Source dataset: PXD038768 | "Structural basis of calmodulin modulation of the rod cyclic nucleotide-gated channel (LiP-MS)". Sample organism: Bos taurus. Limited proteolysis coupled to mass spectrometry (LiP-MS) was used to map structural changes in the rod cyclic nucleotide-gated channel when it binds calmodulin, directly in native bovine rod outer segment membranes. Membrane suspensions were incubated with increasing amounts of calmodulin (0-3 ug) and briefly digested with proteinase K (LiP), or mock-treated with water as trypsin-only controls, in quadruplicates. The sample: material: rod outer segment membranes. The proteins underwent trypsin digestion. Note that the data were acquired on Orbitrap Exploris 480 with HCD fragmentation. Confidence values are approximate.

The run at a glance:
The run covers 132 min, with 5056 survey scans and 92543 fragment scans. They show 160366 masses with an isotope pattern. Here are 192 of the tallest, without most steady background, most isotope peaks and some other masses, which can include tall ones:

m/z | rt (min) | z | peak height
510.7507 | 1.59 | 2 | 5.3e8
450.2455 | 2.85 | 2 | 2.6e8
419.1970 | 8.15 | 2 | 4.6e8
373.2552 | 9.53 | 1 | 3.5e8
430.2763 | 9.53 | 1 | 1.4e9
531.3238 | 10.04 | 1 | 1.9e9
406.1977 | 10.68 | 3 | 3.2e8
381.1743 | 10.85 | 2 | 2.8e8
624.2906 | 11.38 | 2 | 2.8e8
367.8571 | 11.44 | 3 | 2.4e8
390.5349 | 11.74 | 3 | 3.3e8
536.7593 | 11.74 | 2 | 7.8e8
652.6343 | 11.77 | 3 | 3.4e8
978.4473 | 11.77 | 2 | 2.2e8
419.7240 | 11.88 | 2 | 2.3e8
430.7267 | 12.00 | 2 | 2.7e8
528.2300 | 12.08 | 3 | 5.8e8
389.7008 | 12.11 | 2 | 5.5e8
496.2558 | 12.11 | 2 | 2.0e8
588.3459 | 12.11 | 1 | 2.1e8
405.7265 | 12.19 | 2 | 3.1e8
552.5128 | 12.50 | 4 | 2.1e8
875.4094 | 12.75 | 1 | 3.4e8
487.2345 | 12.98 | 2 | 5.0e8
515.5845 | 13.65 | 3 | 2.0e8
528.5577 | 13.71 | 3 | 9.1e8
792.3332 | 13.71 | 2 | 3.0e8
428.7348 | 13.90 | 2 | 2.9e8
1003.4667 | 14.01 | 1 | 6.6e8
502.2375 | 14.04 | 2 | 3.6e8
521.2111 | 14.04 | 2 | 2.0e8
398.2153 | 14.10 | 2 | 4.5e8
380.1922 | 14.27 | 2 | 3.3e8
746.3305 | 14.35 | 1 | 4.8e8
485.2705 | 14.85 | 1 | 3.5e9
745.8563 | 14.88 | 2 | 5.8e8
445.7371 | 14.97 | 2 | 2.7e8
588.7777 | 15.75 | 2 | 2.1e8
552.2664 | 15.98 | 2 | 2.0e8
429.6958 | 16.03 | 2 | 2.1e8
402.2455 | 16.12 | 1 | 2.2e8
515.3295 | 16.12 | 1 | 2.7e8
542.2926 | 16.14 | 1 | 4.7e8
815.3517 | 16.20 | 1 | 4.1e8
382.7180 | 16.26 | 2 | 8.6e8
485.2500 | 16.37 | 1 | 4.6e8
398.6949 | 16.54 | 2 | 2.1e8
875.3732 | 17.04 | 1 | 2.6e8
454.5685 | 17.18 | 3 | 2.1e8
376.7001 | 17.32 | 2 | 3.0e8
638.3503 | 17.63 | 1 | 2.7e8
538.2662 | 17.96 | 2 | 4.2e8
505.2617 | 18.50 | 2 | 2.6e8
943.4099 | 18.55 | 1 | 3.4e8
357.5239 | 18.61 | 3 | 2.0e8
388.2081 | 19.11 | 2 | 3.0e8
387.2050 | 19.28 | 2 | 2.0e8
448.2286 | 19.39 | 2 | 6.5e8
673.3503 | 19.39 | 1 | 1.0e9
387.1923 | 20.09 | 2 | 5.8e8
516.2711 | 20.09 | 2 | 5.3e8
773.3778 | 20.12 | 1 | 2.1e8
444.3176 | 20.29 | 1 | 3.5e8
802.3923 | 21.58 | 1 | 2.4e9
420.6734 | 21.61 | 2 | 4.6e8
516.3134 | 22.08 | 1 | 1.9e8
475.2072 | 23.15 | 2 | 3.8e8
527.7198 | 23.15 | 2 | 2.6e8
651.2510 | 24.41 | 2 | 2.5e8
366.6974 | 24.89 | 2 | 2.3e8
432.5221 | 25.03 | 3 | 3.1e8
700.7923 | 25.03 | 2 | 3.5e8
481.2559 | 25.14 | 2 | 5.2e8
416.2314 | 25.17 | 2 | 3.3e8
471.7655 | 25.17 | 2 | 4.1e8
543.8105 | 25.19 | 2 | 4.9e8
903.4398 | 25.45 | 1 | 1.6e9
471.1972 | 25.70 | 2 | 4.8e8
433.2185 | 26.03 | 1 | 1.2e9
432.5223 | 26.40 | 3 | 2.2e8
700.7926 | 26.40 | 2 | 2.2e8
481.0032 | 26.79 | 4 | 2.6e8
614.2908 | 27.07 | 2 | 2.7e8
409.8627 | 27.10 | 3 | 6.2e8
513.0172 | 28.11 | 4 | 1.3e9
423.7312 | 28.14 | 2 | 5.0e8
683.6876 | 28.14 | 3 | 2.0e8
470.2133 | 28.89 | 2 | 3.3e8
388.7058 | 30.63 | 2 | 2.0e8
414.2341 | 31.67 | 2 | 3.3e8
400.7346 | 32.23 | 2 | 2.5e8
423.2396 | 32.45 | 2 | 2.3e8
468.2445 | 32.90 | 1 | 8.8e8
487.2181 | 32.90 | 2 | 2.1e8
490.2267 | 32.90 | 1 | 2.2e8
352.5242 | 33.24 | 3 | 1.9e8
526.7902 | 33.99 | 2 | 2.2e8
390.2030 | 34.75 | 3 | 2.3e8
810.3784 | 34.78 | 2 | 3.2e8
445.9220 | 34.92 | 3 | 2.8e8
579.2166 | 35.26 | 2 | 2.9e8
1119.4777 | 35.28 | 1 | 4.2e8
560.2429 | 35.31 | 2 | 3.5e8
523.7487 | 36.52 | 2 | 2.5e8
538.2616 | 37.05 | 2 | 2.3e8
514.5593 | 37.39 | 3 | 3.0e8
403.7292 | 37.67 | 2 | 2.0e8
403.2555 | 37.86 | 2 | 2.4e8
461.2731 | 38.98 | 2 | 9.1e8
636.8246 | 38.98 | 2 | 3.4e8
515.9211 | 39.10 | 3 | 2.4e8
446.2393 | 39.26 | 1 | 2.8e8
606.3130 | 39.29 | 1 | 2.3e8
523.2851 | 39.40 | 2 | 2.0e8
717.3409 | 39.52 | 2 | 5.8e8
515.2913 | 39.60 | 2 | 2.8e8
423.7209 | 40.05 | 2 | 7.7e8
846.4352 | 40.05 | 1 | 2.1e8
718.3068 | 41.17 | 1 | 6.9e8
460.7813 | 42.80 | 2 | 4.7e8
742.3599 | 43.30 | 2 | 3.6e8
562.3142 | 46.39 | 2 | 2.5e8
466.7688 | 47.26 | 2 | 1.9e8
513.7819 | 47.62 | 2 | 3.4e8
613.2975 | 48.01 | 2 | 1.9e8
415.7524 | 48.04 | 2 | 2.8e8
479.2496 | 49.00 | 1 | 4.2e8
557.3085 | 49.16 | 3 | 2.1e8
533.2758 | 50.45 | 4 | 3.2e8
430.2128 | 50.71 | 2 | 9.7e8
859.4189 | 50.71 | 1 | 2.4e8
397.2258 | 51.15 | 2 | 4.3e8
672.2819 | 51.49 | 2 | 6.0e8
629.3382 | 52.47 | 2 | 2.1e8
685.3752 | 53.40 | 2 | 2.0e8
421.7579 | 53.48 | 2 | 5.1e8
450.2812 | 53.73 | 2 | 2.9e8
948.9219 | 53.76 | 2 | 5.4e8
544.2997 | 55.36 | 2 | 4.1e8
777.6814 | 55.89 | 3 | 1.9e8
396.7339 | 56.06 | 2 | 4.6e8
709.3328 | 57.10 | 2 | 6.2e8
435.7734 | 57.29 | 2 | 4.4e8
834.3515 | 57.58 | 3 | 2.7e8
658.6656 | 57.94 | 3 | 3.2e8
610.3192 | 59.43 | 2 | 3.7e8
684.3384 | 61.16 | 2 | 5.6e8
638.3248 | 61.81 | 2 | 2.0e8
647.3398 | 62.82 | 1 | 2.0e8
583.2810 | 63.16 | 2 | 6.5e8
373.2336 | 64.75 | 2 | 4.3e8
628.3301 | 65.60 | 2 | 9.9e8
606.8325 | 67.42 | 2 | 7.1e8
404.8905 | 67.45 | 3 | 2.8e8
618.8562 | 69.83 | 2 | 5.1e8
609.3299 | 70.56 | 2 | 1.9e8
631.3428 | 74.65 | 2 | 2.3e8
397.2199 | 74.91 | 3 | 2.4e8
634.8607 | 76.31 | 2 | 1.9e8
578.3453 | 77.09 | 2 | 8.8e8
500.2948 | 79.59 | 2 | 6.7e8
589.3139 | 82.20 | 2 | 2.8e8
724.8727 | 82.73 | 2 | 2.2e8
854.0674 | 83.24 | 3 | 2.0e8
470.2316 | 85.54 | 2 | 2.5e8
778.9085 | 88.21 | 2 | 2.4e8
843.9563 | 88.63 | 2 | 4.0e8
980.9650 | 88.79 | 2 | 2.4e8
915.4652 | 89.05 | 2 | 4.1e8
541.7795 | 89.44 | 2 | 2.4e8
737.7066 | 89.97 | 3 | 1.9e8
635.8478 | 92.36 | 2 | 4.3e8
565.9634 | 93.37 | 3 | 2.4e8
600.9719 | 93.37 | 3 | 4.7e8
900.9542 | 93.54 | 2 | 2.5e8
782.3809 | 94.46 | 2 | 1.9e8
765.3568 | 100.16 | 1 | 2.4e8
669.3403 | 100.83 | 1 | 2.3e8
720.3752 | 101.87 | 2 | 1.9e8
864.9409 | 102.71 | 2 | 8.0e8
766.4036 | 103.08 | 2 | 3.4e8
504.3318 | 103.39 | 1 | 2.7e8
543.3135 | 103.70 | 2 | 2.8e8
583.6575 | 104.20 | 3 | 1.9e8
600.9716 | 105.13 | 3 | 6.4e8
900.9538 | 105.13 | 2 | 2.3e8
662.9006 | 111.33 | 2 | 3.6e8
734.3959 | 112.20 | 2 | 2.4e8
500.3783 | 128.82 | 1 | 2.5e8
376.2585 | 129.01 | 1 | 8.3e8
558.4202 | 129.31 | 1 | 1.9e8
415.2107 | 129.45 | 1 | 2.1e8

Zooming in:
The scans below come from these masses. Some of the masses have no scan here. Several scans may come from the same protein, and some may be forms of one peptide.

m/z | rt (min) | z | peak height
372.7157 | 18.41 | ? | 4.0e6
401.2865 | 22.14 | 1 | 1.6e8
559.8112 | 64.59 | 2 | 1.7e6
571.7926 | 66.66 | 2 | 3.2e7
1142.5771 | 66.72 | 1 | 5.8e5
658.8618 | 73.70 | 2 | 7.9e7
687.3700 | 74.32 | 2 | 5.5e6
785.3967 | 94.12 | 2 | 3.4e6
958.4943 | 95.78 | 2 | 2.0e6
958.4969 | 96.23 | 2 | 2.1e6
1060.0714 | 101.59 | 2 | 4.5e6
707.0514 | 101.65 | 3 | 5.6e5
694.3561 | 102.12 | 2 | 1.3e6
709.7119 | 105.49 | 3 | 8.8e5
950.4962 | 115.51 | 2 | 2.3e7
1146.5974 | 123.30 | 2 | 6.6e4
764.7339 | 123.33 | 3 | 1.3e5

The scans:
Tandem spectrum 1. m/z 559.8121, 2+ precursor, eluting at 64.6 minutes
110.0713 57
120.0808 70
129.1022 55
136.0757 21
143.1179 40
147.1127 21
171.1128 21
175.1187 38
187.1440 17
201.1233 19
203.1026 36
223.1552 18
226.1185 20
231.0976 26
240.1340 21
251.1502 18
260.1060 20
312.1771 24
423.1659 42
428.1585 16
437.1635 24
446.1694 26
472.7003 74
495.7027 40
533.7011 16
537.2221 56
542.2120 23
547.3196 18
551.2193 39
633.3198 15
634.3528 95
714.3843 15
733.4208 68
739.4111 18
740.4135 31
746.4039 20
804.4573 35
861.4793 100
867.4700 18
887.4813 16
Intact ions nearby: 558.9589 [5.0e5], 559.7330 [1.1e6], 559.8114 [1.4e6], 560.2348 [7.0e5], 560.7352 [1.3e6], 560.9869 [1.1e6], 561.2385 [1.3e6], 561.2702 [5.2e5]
Peaks accounted for: 175.12 is y_1+ +R, 547.32 is y_5+, 634.35 is y_6+ +S, 733.42 is y_7+ +V, 804.46 is y_8+ +A, 861.48 is y_9+ +G, 240.13 is b_3-H2O+
Best match: GSLGAVSSALTR, probability 99%
Protein: Retinal guanylyl cyclase 1 (GUCY2D, P55203)

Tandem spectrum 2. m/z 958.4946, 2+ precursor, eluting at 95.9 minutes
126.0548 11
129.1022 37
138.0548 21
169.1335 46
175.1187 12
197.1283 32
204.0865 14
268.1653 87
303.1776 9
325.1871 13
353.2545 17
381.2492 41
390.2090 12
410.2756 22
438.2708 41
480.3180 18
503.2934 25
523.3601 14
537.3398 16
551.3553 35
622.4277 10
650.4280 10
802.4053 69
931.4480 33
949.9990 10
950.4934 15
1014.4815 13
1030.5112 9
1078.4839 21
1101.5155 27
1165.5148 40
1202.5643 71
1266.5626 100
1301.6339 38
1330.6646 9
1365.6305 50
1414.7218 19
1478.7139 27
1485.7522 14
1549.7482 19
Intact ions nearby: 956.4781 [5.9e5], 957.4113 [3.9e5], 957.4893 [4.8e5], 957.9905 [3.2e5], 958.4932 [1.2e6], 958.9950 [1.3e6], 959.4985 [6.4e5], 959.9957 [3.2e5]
Peaks accounted for: 175.12 is y_1+ +R, 303.18 is y_3+ +GA, 390.21 is y_4+ +S, 503.29 is y_5+ +L, 802.41 is y_8+ +PSD, 931.45 is y_9+ +E, 1078.48 is y_10+ +M[Oxidation], 1165.51 is y_11+ +S, 1266.56 is y_12+ +T, 1365.63 is y_13+ +V, 1478.71 is y_14+ +L, 1549.75 is y_15+ +A, 268.17 is b_3+ +GLP, 438.27 is b_5+ +VA, 551.36 is b_6+ +L, 650.43 is b_7+ +V, 1014.48 is y_10-CH4SO+, 1101.52 is y_11-CH4SO+, 1202.56 is y_12-CH4SO+, 1301.63 is y_13-CH4SO+, 1414.72 is y_14-CH4SO+, 1485.75 is y_15-CH4SO+, 410.28 is a_5+, 523.36 is a_6+, 622.43 is a_7+, 169.13 is PV-CO internal, 197.13 is PV internal, 381.25 is LPVA internal, 480.32 is PVALV internal
Best match: GLPVALVTSM[Oxidation]EPSDLSGAR, probability 99%
Protein: Retinal guanylyl cyclase 1 (GUCY2D, P55203)

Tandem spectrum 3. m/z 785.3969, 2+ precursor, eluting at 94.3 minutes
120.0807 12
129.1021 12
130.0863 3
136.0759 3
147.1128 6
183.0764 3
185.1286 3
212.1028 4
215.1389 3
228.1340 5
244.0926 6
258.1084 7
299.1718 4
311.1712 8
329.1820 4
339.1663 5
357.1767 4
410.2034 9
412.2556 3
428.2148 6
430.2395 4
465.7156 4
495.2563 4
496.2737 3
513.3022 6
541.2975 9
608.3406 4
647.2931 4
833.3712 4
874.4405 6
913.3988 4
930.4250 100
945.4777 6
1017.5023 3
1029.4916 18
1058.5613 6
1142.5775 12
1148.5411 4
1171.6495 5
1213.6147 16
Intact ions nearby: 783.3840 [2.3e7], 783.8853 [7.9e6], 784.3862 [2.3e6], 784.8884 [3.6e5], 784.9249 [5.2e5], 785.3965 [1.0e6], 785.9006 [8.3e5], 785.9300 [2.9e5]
Peaks accounted for: 430.24 is y_4+, 647.29 is y_6+ +GC[Carbamidomethyl], 833.37 is y_7+ +W, 930.43 is y_8+ +P, 465.72 is y_8++, 1029.49 is y_9+ +V, 1142.58 is y_10+ +L, 1213.61 is y_11+ +A, 258.11 is b_3+ +EAG, 357.18 is b_4+ +V, 428.21 is b_5+ +A, 541.30 is b_6+ +L, 913.40 is y_8-NH3+, 183.08 is b_2-H2O+, 339.17 is b_4-H2O+, 410.20 is b_5-H2O+, 329.18 is a_4+, 513.30 is a_6+, 185.13 is AL internal, 228.13 is AGV internal, 299.17 is AGVA internal
Best match: EAGVALVPWGC[Carbamidomethyl]PGTR, probability 99%
Protein: Retinal guanylyl cyclase 1 (GUCY2D, P55203)

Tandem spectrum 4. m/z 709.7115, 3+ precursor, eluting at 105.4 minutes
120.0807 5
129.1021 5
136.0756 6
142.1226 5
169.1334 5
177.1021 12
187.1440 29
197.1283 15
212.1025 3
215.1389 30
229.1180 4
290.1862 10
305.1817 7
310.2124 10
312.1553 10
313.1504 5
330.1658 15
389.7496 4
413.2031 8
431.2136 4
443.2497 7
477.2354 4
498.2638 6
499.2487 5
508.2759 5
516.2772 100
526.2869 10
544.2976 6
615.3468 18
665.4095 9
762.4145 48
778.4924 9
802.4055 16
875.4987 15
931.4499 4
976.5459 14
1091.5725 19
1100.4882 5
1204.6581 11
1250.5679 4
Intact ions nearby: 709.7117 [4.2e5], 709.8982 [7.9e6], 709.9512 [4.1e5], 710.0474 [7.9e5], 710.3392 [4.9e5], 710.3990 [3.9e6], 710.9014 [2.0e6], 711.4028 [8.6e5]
Peaks accounted for: 802.41 is y_8+, 931.45 is y_9+ +E, 1250.57 is y_12+ +TSM, 665.41 is b_7+, 778.49 is b_8+ +L, 389.75 is b_8++
Best match: ARGLPVALVTSMEPSDLSGAR, probability 90%
Protein: Retinal guanylyl cyclase 1 (GUCY2D, P55203)
Likely co-fragmented peptide: LTLDTIFVPNTGK, charge 2, m/z 709.90; its peaks: 215.14 is b_2+, 305.18 is y_3+, 443.25 is b_4+, 516.28 is y_5+, 544.30 is b_5+, 615.35 is y_6+, 762.41 is y_7+, 875.50 is y_8+, 976.55 is y_9+, 1091.57 is y_10+, 1204.66 is y_11+

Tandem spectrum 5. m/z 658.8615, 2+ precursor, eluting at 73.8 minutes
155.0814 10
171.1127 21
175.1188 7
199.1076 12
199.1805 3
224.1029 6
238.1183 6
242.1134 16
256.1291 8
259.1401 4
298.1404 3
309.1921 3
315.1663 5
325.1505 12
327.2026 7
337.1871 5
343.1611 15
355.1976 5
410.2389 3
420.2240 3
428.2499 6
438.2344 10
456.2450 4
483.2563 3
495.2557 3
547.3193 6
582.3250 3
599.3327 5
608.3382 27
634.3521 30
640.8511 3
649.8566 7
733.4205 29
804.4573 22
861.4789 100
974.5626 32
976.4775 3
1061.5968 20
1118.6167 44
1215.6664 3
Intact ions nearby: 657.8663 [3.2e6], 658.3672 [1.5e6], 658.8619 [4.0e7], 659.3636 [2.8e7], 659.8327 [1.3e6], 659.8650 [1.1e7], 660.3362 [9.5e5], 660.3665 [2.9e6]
Relative to scan 1, the neutral mass is about 198.10 Da heavier. Shared peaks include that scan's y_1+, y_5+, y_6+, y_7+, y_8+ and y_9+.
Peaks accounted for: 175.12 is y_1+ +R, 547.32 is y_5+, 634.35 is y_6+ +S, 733.42 is y_7+ +V, 804.46 is y_8+ +A, 861.48 is y_9+ +G, 974.56 is y_10+ +L, 1061.60 is y_11+ +S, 1118.62 is y_12+ +G, 1215.67 is y_13+ +P, 608.34 is y_13++, 199.11 is b_2+ +TP, 256.13 is b_3+ +G, 343.16 is b_4+ +S, 456.25 is b_5+ +L, 259.14 is y_2-NH3+, 599.33 is y_13-H2O++, 238.12 is b_3-H2O+, 325.15 is b_4-H2O+, 438.23 is b_5-H2O+, 495.26 is b_6-H2O+, 171.11 is a_2+, 315.17 is a_4+, 428.25 is a_5+, 649.86 is p-H2O++, 155.08 is PG internal, 224.10 is PGS-H2O internal, 242.11 is PGS internal, 355.20 is PGSL internal, 483.26 is PGSLGA internal
Best match: TPGSLGAVSSALTR, probability 99%
Protein: Retinal guanylyl cyclase 1 (GUCY2D, P55203)

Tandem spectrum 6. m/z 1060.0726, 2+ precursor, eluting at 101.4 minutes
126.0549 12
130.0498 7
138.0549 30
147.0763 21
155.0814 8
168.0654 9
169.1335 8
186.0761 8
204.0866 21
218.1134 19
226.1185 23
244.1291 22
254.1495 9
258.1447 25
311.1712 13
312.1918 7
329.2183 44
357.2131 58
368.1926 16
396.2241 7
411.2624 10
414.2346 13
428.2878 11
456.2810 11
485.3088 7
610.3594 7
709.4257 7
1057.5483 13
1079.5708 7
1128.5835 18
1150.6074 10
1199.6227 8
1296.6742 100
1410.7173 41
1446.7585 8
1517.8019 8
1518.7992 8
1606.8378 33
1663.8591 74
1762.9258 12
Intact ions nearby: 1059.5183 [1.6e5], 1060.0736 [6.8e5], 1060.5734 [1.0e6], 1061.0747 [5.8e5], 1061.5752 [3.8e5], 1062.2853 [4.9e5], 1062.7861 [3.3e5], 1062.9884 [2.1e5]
Peaks accounted for: 147.08 is y_1+ +Q, 218.11 is y_2+ +A, 1057.55 is y_9+, 1128.58 is y_10+ +A, 1199.62 is y_11+ +A, 1296.67 is y_12+ +P, 1410.72 is y_13+ +N, 1606.84 is y_15+ +PV, 1663.86 is y_16+ +G, 1762.93 is y_17+ +V, 244.13 is b_3+ +VSG, 357.21 is b_4+ +L, 456.28 is b_5+ +V, 610.36 is b_7+ +GP, 709.43 is b_8+ +V, 130.05 is y_1-NH3+, 226.12 is b_3-H2O+, 329.22 is a_4+, 428.29 is a_5+, 155.08 is GP internal, 254.15 is VGP internal, 258.14 is SGL internal, 311.17 is PVN internal, 368.19 is GPVN internal
Best match: VSGLVGPVNPAAC[Carbamidomethyl]RPAELLAQ, probability 99%
Protein: Retinal guanylyl cyclase 1 (GUCY2D, P55203)

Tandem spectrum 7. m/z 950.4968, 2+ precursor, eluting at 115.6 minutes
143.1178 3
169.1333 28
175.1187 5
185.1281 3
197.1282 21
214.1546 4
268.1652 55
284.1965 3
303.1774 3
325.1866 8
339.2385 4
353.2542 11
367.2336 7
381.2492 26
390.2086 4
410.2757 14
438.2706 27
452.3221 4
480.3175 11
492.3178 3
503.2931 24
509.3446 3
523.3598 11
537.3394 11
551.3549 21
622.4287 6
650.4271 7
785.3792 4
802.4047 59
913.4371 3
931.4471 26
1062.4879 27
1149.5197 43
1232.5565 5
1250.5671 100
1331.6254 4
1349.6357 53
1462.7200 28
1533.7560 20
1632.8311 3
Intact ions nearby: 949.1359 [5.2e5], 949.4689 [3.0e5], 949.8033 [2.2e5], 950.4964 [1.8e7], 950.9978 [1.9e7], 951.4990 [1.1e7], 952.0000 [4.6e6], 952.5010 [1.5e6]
Against scan 2, this peptide measures about 16.00 Da lighter. The peaks in common include scan 2's b_6+, b_7+, y_1+, y_3+, y_4+, y_5+, y_8+ and y_9+. Moved by the same mass: that scan's y_10+ to 1062.49, y_11+ to 1149.52, y_12+ to 1250.57, y_13+ to 1349.64, y_14+ to 1462.72.
Peaks accounted for: 175.12 is y_1+ +R, 303.18 is y_3+ +GA, 390.21 is y_4+ +S, 503.29 is y_5+ +L, 802.40 is y_8+ +PSD, 931.45 is y_9+ +E, 1062.49 is y_10+ +M, 1149.52 is y_11+ +S, 1250.57 is y_12+ +T, 1349.64 is y_13+ +V, 1462.72 is y_14+ +L, 1533.76 is y_15+ +A, 1632.83 is y_16+ +V, 268.17 is b_3+ +GLP, 367.23 is b_4+ +V, 438.27 is b_5+ +A, 551.35 is b_6+ +L, 650.43 is b_7+ +V, 785.38 is y_8-NH3+, 913.44 is y_9-H2O+, 1232.56 is y_12-H2O+, 1331.63 is y_13-H2O+, 143.12 is a_2+, 339.24 is a_4+, 410.28 is a_5+, 523.36 is a_6+, 622.43 is a_7+, 169.13 is PV-CO internal, 185.13 is AL internal, 197.13 is PV internal, 284.20 is VAL internal, 381.25 is LPVA internal, 480.32 is PVALV internal
Best match: GLPVALVTSMEPSDLSGAR, probability 99%
Protein: Retinal guanylyl cyclase 1 (GUCY2D, P55203)

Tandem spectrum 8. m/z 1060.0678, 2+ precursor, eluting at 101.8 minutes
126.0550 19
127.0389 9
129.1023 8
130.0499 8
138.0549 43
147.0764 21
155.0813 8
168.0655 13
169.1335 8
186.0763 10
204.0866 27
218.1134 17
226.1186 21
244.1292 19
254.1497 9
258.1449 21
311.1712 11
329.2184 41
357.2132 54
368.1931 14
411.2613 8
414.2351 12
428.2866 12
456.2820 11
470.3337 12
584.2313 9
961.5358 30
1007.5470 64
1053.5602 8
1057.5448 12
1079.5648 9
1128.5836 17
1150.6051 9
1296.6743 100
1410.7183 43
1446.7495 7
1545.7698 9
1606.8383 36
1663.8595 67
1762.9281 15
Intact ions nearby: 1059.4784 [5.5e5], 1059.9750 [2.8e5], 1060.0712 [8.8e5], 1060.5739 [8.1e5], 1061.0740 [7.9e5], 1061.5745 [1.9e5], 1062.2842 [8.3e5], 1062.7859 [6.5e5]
The same precursor as scan 6 and at about the same time. Recurring here: scan 6's y_2+, y_9+, y_10+, y_12+, y_13+, y_15+, y_16+ and y_17+.
Peaks accounted for: 147.08 is y_1+ +Q, 218.11 is y_2+ +A, 1057.54 is y_9+, 1128.58 is y_10+ +A, 1296.67 is y_12+ +PA, 1410.72 is y_13+ +N, 1606.84 is y_15+ +PV, 1663.86 is y_16+ +G, 1762.93 is y_17+ +V, 244.13 is b_3+ +VSG, 357.21 is b_4+ +L, 456.28 is b_5+ +V, 130.05 is y_1-NH3+, 226.12 is b_3-H2O+, 329.22 is a_4+, 428.29 is a_5+, 155.08 is GP internal, 254.15 is VGP internal, 258.14 is SGL internal, 311.17 is PVN internal, 368.19 is GPVN internal
Best match: VSGLVGPVNPAAC[Carbamidomethyl]RPAELLAQ, probability 99%
Protein: Retinal guanylyl cyclase 1 (GUCY2D, P55203)

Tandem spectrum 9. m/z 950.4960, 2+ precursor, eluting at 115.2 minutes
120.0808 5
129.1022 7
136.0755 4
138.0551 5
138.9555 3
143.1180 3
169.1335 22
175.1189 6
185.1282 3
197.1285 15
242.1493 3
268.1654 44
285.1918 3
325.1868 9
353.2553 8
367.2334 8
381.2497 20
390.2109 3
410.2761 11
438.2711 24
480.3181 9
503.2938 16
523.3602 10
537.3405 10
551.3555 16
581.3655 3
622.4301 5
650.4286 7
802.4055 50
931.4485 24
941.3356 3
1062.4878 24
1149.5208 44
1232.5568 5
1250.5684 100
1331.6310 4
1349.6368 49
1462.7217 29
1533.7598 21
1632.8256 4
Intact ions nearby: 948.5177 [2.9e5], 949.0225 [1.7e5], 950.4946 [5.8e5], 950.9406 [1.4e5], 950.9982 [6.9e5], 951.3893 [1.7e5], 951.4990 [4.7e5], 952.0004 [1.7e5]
Same precursor as scan 7 and at about the same time. The peaks in common include that scan's y_9+, y_10+, y_11+, y_12+, y_13+, y_14+, y_15+ and y_16+.
Peaks accounted for: 175.12 is y_1+ +R, 390.21 is y_4+ +SGA, 503.29 is y_5+ +L, 802.41 is y_8+ +PSD, 931.45 is y_9+ +E, 1062.49 is y_10+ +M, 1149.52 is y_11+ +S, 1250.57 is y_12+ +T, 1349.64 is y_13+ +V, 1462.72 is y_14+ +L, 1533.76 is y_15+ +A, 1632.83 is y_16+ +V, 268.17 is b_3+ +GLP, 367.23 is b_4+ +V, 438.27 is b_5+ +A, 551.36 is b_6+ +L, 650.43 is b_7+ +V, 1232.56 is y_12-H2O+, 1331.63 is y_13-H2O+, 143.12 is a_2+, 410.28 is a_5+, 523.36 is a_6+, 622.43 is a_7+, 169.13 is PV-CO internal, 185.13 is AL internal, 197.13 is PV internal, 381.25 is LPVA internal, 480.32 is PVALV internal, 581.37 is PVALVT internal
Best match: GLPVALVTSMEPSDLSGAR, probability 99%
Protein: Retinal guanylyl cyclase 1 (GUCY2D, P55203)

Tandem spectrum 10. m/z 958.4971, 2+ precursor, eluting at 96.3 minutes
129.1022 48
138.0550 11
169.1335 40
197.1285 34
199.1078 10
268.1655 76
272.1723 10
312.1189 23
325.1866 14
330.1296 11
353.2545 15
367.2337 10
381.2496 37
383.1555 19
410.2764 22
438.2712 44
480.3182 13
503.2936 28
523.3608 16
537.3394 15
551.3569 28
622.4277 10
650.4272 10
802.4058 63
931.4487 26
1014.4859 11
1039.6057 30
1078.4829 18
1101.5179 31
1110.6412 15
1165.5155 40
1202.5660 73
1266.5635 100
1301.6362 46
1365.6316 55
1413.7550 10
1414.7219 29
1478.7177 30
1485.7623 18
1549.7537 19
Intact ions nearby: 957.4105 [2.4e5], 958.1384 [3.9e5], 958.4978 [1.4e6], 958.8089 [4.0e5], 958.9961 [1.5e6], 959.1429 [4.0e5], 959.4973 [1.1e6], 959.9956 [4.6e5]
The same precursor as scan 2 and at about the same time. Shared peaks include scan 2's y_8+, y_9+, y_10+, y_11+, y_12+, y_13+, y_14+ and y_15+.
Peaks accounted for: 503.29 is y_5+, 802.41 is y_8+ +PSD, 931.45 is y_9+ +E, 1078.48 is y_10+ +M[Oxidation], 1165.52 is y_11+ +S, 1266.56 is y_12+ +T, 1365.63 is y_13+ +V, 1478.72 is y_14+ +L, 1549.75 is y_15+ +A, 268.17 is b_3+ +GLP, 367.23 is b_4+ +V, 438.27 is b_5+ +A, 551.36 is b_6+ +L, 650.43 is b_7+ +V, 1014.49 is y_10-CH4SO+, 1101.52 is y_11-CH4SO+, 1202.57 is y_12-CH4SO+, 1301.64 is y_13-CH4SO+, 1414.72 is y_14-CH4SO+, 1485.76 is y_15-CH4SO+, 410.28 is a_5+, 523.36 is a_6+, 622.43 is a_7+, 169.13 is PV-CO internal, 197.13 is PV internal, 381.25 is LPVA internal, 480.32 is PVALV internal
Best match: GLPVALVTSM[Oxidation]EPSDLSGAR, probability 99%
Protein: Retinal guanylyl cyclase 1 (GUCY2D, P55203)

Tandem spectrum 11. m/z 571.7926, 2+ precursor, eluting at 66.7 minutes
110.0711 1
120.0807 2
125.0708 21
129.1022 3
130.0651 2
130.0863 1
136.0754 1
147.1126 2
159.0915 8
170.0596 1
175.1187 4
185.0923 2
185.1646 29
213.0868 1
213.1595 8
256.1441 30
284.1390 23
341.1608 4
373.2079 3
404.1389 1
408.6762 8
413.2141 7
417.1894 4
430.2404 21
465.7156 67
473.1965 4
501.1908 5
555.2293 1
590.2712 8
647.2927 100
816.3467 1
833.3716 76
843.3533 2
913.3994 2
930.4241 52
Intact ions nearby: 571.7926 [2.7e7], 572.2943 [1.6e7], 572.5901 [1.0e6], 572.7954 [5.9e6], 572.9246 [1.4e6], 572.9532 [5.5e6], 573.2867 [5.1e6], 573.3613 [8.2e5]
Against scan 3, this peptide measures about 427.21 Da lighter. The peaks in common include scan 3's y_4+, y_6+, y_7+, y_8+ and y_8++.
Peaks accounted for: 175.12 is y_1+ +R, 430.24 is y_4+ +PGT, 590.27 is y_5+ +C[Carbamidomethyl], 647.29 is y_6+ +G, 833.37 is y_7+ +W, 417.19 is y_7++, 930.42 is y_8+ +P, 465.72 is y_8++, 213.16 is b_2+ +LV, 413.21 is y_4-NH3+, 816.35 is y_7-NH3+, 408.68 is y_7-NH3++, 913.40 is y_8-NH3+, 185.16 is a_2+, 256.14 is PW-CO internal, 284.14 is PW internal, 341.16 is PWG internal, 404.14 is WGC[Carbamidomethyl] internal, 501.19 is PWGC[Carbamidomethyl] internal, 159.09 is Imm-W
Best match: LVPWGC[Carbamidomethyl]PGTR, probability 99%
Protein: Retinal guanylyl cyclase 1 (GUCY2D, P55203)

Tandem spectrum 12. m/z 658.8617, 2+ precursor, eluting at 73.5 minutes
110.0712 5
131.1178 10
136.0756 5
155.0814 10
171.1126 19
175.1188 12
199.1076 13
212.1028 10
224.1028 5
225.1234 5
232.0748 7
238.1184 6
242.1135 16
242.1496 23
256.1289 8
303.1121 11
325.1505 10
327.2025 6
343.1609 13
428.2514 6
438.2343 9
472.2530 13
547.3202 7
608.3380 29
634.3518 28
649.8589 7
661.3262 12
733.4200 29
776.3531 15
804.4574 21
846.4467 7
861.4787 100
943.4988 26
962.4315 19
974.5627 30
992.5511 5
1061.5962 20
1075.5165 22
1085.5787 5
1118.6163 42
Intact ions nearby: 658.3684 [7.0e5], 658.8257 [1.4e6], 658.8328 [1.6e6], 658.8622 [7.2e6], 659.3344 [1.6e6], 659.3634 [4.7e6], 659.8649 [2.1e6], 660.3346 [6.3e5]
The same precursor as scan 5 and at about the same time. Shared peaks include scan 5's y_6+, y_7+, y_8+, y_9+, y_10+, y_11+, y_12+ and y_13++.
Peaks accounted for: 175.12 is y_1+ +R, 547.32 is y_5+, 634.35 is y_6+ +S, 733.42 is y_7+ +V, 804.46 is y_8+ +A, 861.48 is y_9+ +G, 974.56 is y_10+ +L, 1061.60 is y_11+ +S, 1118.62 is y_12+ +G, 608.34 is y_13++ +P, 199.11 is b_2+ +TP, 256.13 is b_3+ +G, 343.16 is b_4+ +S, 238.12 is b_3-H2O+, 325.15 is b_4-H2O+, 438.23 is b_5-H2O+, 171.11 is a_2+, 649.86 is p-H2O++, 155.08 is PG internal, 224.10 is PGS-H2O internal, 242.11 is PGS internal, 242.15 is LGA internal
Best match: TPGSLGAVSSALTR, probability 99%
Protein: Retinal guanylyl cyclase 1 (GUCY2D, P55203)

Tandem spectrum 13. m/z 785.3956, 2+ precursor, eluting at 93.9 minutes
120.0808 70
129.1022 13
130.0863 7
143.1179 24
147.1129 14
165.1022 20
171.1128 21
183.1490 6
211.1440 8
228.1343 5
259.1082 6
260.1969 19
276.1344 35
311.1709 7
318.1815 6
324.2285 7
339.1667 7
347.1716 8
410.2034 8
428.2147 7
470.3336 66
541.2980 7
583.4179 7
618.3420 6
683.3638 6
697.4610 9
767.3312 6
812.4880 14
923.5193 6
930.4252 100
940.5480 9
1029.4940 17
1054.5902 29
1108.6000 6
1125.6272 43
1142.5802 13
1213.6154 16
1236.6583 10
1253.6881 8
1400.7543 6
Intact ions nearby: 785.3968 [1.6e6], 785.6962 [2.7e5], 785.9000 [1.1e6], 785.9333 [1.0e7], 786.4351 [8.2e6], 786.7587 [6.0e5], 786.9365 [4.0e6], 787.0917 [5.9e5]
Same precursor as scan 3 and at about the same time. The peaks in common include scan 3's b_5+, b_6+, y_8+, y_9+, y_10+ and y_11+.
Peaks accounted for: 930.43 is y_8+, 1029.49 is y_9+ +V, 1142.58 is y_10+ +L, 1213.62 is y_11+ +A, 428.21 is b_5+, 541.30 is b_6+ +L, 339.17 is b_4-H2O+, 410.20 is b_5-H2O+, 228.13 is AGV internal
Best match: EAGVALVPWGC[Carbamidomethyl]PGTR, probability 90%
Protein: Retinal guanylyl cyclase 1 (GUCY2D, P55203)

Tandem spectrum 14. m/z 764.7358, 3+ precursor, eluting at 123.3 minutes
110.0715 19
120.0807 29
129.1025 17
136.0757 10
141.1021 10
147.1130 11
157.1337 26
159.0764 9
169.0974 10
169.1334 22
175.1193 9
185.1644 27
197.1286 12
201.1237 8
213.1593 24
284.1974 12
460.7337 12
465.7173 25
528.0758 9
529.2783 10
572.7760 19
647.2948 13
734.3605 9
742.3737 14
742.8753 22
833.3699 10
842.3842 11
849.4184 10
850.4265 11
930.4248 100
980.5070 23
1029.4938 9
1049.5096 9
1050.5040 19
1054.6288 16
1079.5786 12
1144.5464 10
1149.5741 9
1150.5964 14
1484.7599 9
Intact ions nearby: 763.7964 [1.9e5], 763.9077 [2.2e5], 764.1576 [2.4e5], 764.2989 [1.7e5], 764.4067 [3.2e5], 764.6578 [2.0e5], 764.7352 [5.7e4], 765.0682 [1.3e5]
Relative to scan 3, the neutral mass is about 722.41 Da heavier. The peaks in common include that scan's y_6+, y_7+, y_8+, y_8++ and y_9+. Shifted by that mass: that scan's b_3+ to 980.51 (b_10+ here), b_4+ to 1079.58 (b_11+ here).
Peaks accounted for: 175.12 is y_1+ +R, 647.29 is y_6+, 833.37 is y_7+ +W, 930.42 is y_8+ +P, 465.72 is y_8++, 1029.49 is y_9+ +V, 849.42 is y_16++, 169.10 is b_2+ +PA, 980.51 is b_10+, 1079.58 is b_11+ +V, 141.10 is a_2+, 284.20 is VAL internal
Best match: PAELLAQEAGVALVPWGC[Carbamidomethyl]PGTR, probability 90%
Protein: Retinal guanylyl cyclase 1 (GUCY2D, P55203)

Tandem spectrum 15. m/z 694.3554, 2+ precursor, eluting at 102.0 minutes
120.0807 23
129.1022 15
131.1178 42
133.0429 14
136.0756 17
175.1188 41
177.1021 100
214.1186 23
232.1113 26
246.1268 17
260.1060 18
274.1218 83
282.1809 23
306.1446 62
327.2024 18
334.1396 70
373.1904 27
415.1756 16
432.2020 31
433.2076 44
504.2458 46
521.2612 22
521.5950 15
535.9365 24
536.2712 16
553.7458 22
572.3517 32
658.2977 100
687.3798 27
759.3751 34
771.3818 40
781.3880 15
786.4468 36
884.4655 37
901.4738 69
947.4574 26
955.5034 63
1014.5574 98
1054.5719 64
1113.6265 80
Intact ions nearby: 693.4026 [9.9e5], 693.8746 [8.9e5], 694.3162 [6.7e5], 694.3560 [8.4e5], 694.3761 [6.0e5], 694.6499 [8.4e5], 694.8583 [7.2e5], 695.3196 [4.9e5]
Peaks accounted for: 175.12 is y_1+ +R, 432.20 is y_3+ +PC[Carbamidomethyl], 658.30 is y_5+ +PE, 771.38 is y_6+ +L, 884.47 is y_7+ +L, 955.50 is y_8+ +A, 1054.57 is y_9+ +V, 334.14 is b_2+ +[Carbamidomethyl]-FE, 433.21 is b_3+ +V, 504.25 is b_4+ +A, 415.18 is y_3-NH3+, 177.10 is a_1+, 306.14 is a_2+, 120.08 is Imm-F, 133.04 is Imm-C(cam)
Best match: [Carbamidomethyl]-FEVALLPEPC[Carbamidomethyl]R, probability 70%
Protein: Retinal guanylyl cyclase 1 (GUCY2D, P55203), if the peptide is right

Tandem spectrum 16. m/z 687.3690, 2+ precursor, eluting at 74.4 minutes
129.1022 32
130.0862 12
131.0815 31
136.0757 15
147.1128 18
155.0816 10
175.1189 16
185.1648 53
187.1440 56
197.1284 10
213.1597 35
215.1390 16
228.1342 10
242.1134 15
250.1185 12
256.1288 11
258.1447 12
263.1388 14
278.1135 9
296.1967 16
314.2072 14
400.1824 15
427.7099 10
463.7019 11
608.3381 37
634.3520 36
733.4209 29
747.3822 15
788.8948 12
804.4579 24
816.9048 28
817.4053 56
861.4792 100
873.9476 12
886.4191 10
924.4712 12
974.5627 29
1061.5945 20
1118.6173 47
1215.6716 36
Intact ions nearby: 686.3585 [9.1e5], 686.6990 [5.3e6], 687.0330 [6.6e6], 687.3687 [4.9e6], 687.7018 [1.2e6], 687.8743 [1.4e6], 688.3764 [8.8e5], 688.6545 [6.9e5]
Relative to scan 12, this peptide measures about 57.01 Da heavier. The peaks in common include that scan's y_6+, y_7+, y_8+, y_9+, y_10+, y_11+, y_12+ and y_13++. Moved by the same mass: scan 12's b_2+ to 256.13, b_4+ to 400.18.
Peaks accounted for: 175.12 is y_1+ +R, 634.35 is y_6+, 733.42 is y_7+ +V, 804.46 is y_8+ +A, 861.48 is y_9+ +G, 974.56 is y_10+ +L, 1061.59 is y_11+ +S, 1118.62 is y_12+ +G, 1215.67 is y_13+ +P, 608.34 is y_13++, 256.13 is b_2+ +[Carbamidomethyl]-TP, 400.18 is b_4+ +GS, 131.08 is a_1+, 228.13 is a_2+, 155.08 is PG internal, 187.14 is LT-CO internal, 197.13 is LT-H2O internal, 215.14 is LT internal, 242.11 is PGS internal, 258.14 is GSL internal
Best match: [Carbamidomethyl]-TPGSLGAVSSALTR, probability 80%
Protein: Retinal guanylyl cyclase 1 (GUCY2D, P55203), if the peptide is right

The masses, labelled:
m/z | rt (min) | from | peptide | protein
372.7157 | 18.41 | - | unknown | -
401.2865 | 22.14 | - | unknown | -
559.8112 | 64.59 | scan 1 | GSLGAVSSALTR | GUCY2D
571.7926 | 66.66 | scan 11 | LVPWGC[Carbamidomethyl]PGTR | GUCY2D
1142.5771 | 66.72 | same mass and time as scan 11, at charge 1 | LVPWGC[Carbamidomethyl]PGTR | GUCY2D
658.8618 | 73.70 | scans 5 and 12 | TPGSLGAVSSALTR | GUCY2D
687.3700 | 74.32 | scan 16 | [Carbamidomethyl]-TPGSLGAVSSALTR (uncertain) | GUCY2D, if the peptide is right
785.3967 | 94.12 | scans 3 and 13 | EAGVALVPWGC[Carbamidomethyl]PGTR | GUCY2D
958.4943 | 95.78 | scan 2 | GLPVALVTSM[Oxidation]EPSDLSGAR | GUCY2D
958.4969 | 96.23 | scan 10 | GLPVALVTSM[Oxidation]EPSDLSGAR | GUCY2D
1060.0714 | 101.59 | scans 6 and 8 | VSGLVGPVNPAAC[Carbamidomethyl]RPAELLAQ | GUCY2D
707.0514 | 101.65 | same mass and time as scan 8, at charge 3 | VSGLVGPVNPAAC[Carbamidomethyl]RPAELLAQ | GUCY2D
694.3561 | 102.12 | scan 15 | [Carbamidomethyl]-FEVALLPEPC[Carbamidomethyl]R (uncertain) | GUCY2D, if the peptide is right
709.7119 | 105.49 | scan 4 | ARGLPVALVTSMEPSDLSGAR | GUCY2D
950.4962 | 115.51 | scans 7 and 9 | GLPVALVTSMEPSDLSGAR | GUCY2D
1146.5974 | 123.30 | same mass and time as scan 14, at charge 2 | PAELLAQEAGVALVPWGC[Carbamidomethyl]PGTR | GUCY2D
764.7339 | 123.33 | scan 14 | PAELLAQEAGVALVPWGC[Carbamidomethyl]PGTR | GUCY2D

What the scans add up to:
- Scans 1, 2, 3, 4, 5, 6, 7, 8, 9, 10, 11, 12, 13 and 14: 8 peptides of Retinal guanylyl cyclase 1 (GUCY2D, P55203). These scans cover residues 112-161 and 212-232 of its 1110 residues. Scans 15 and 16 may belong here too.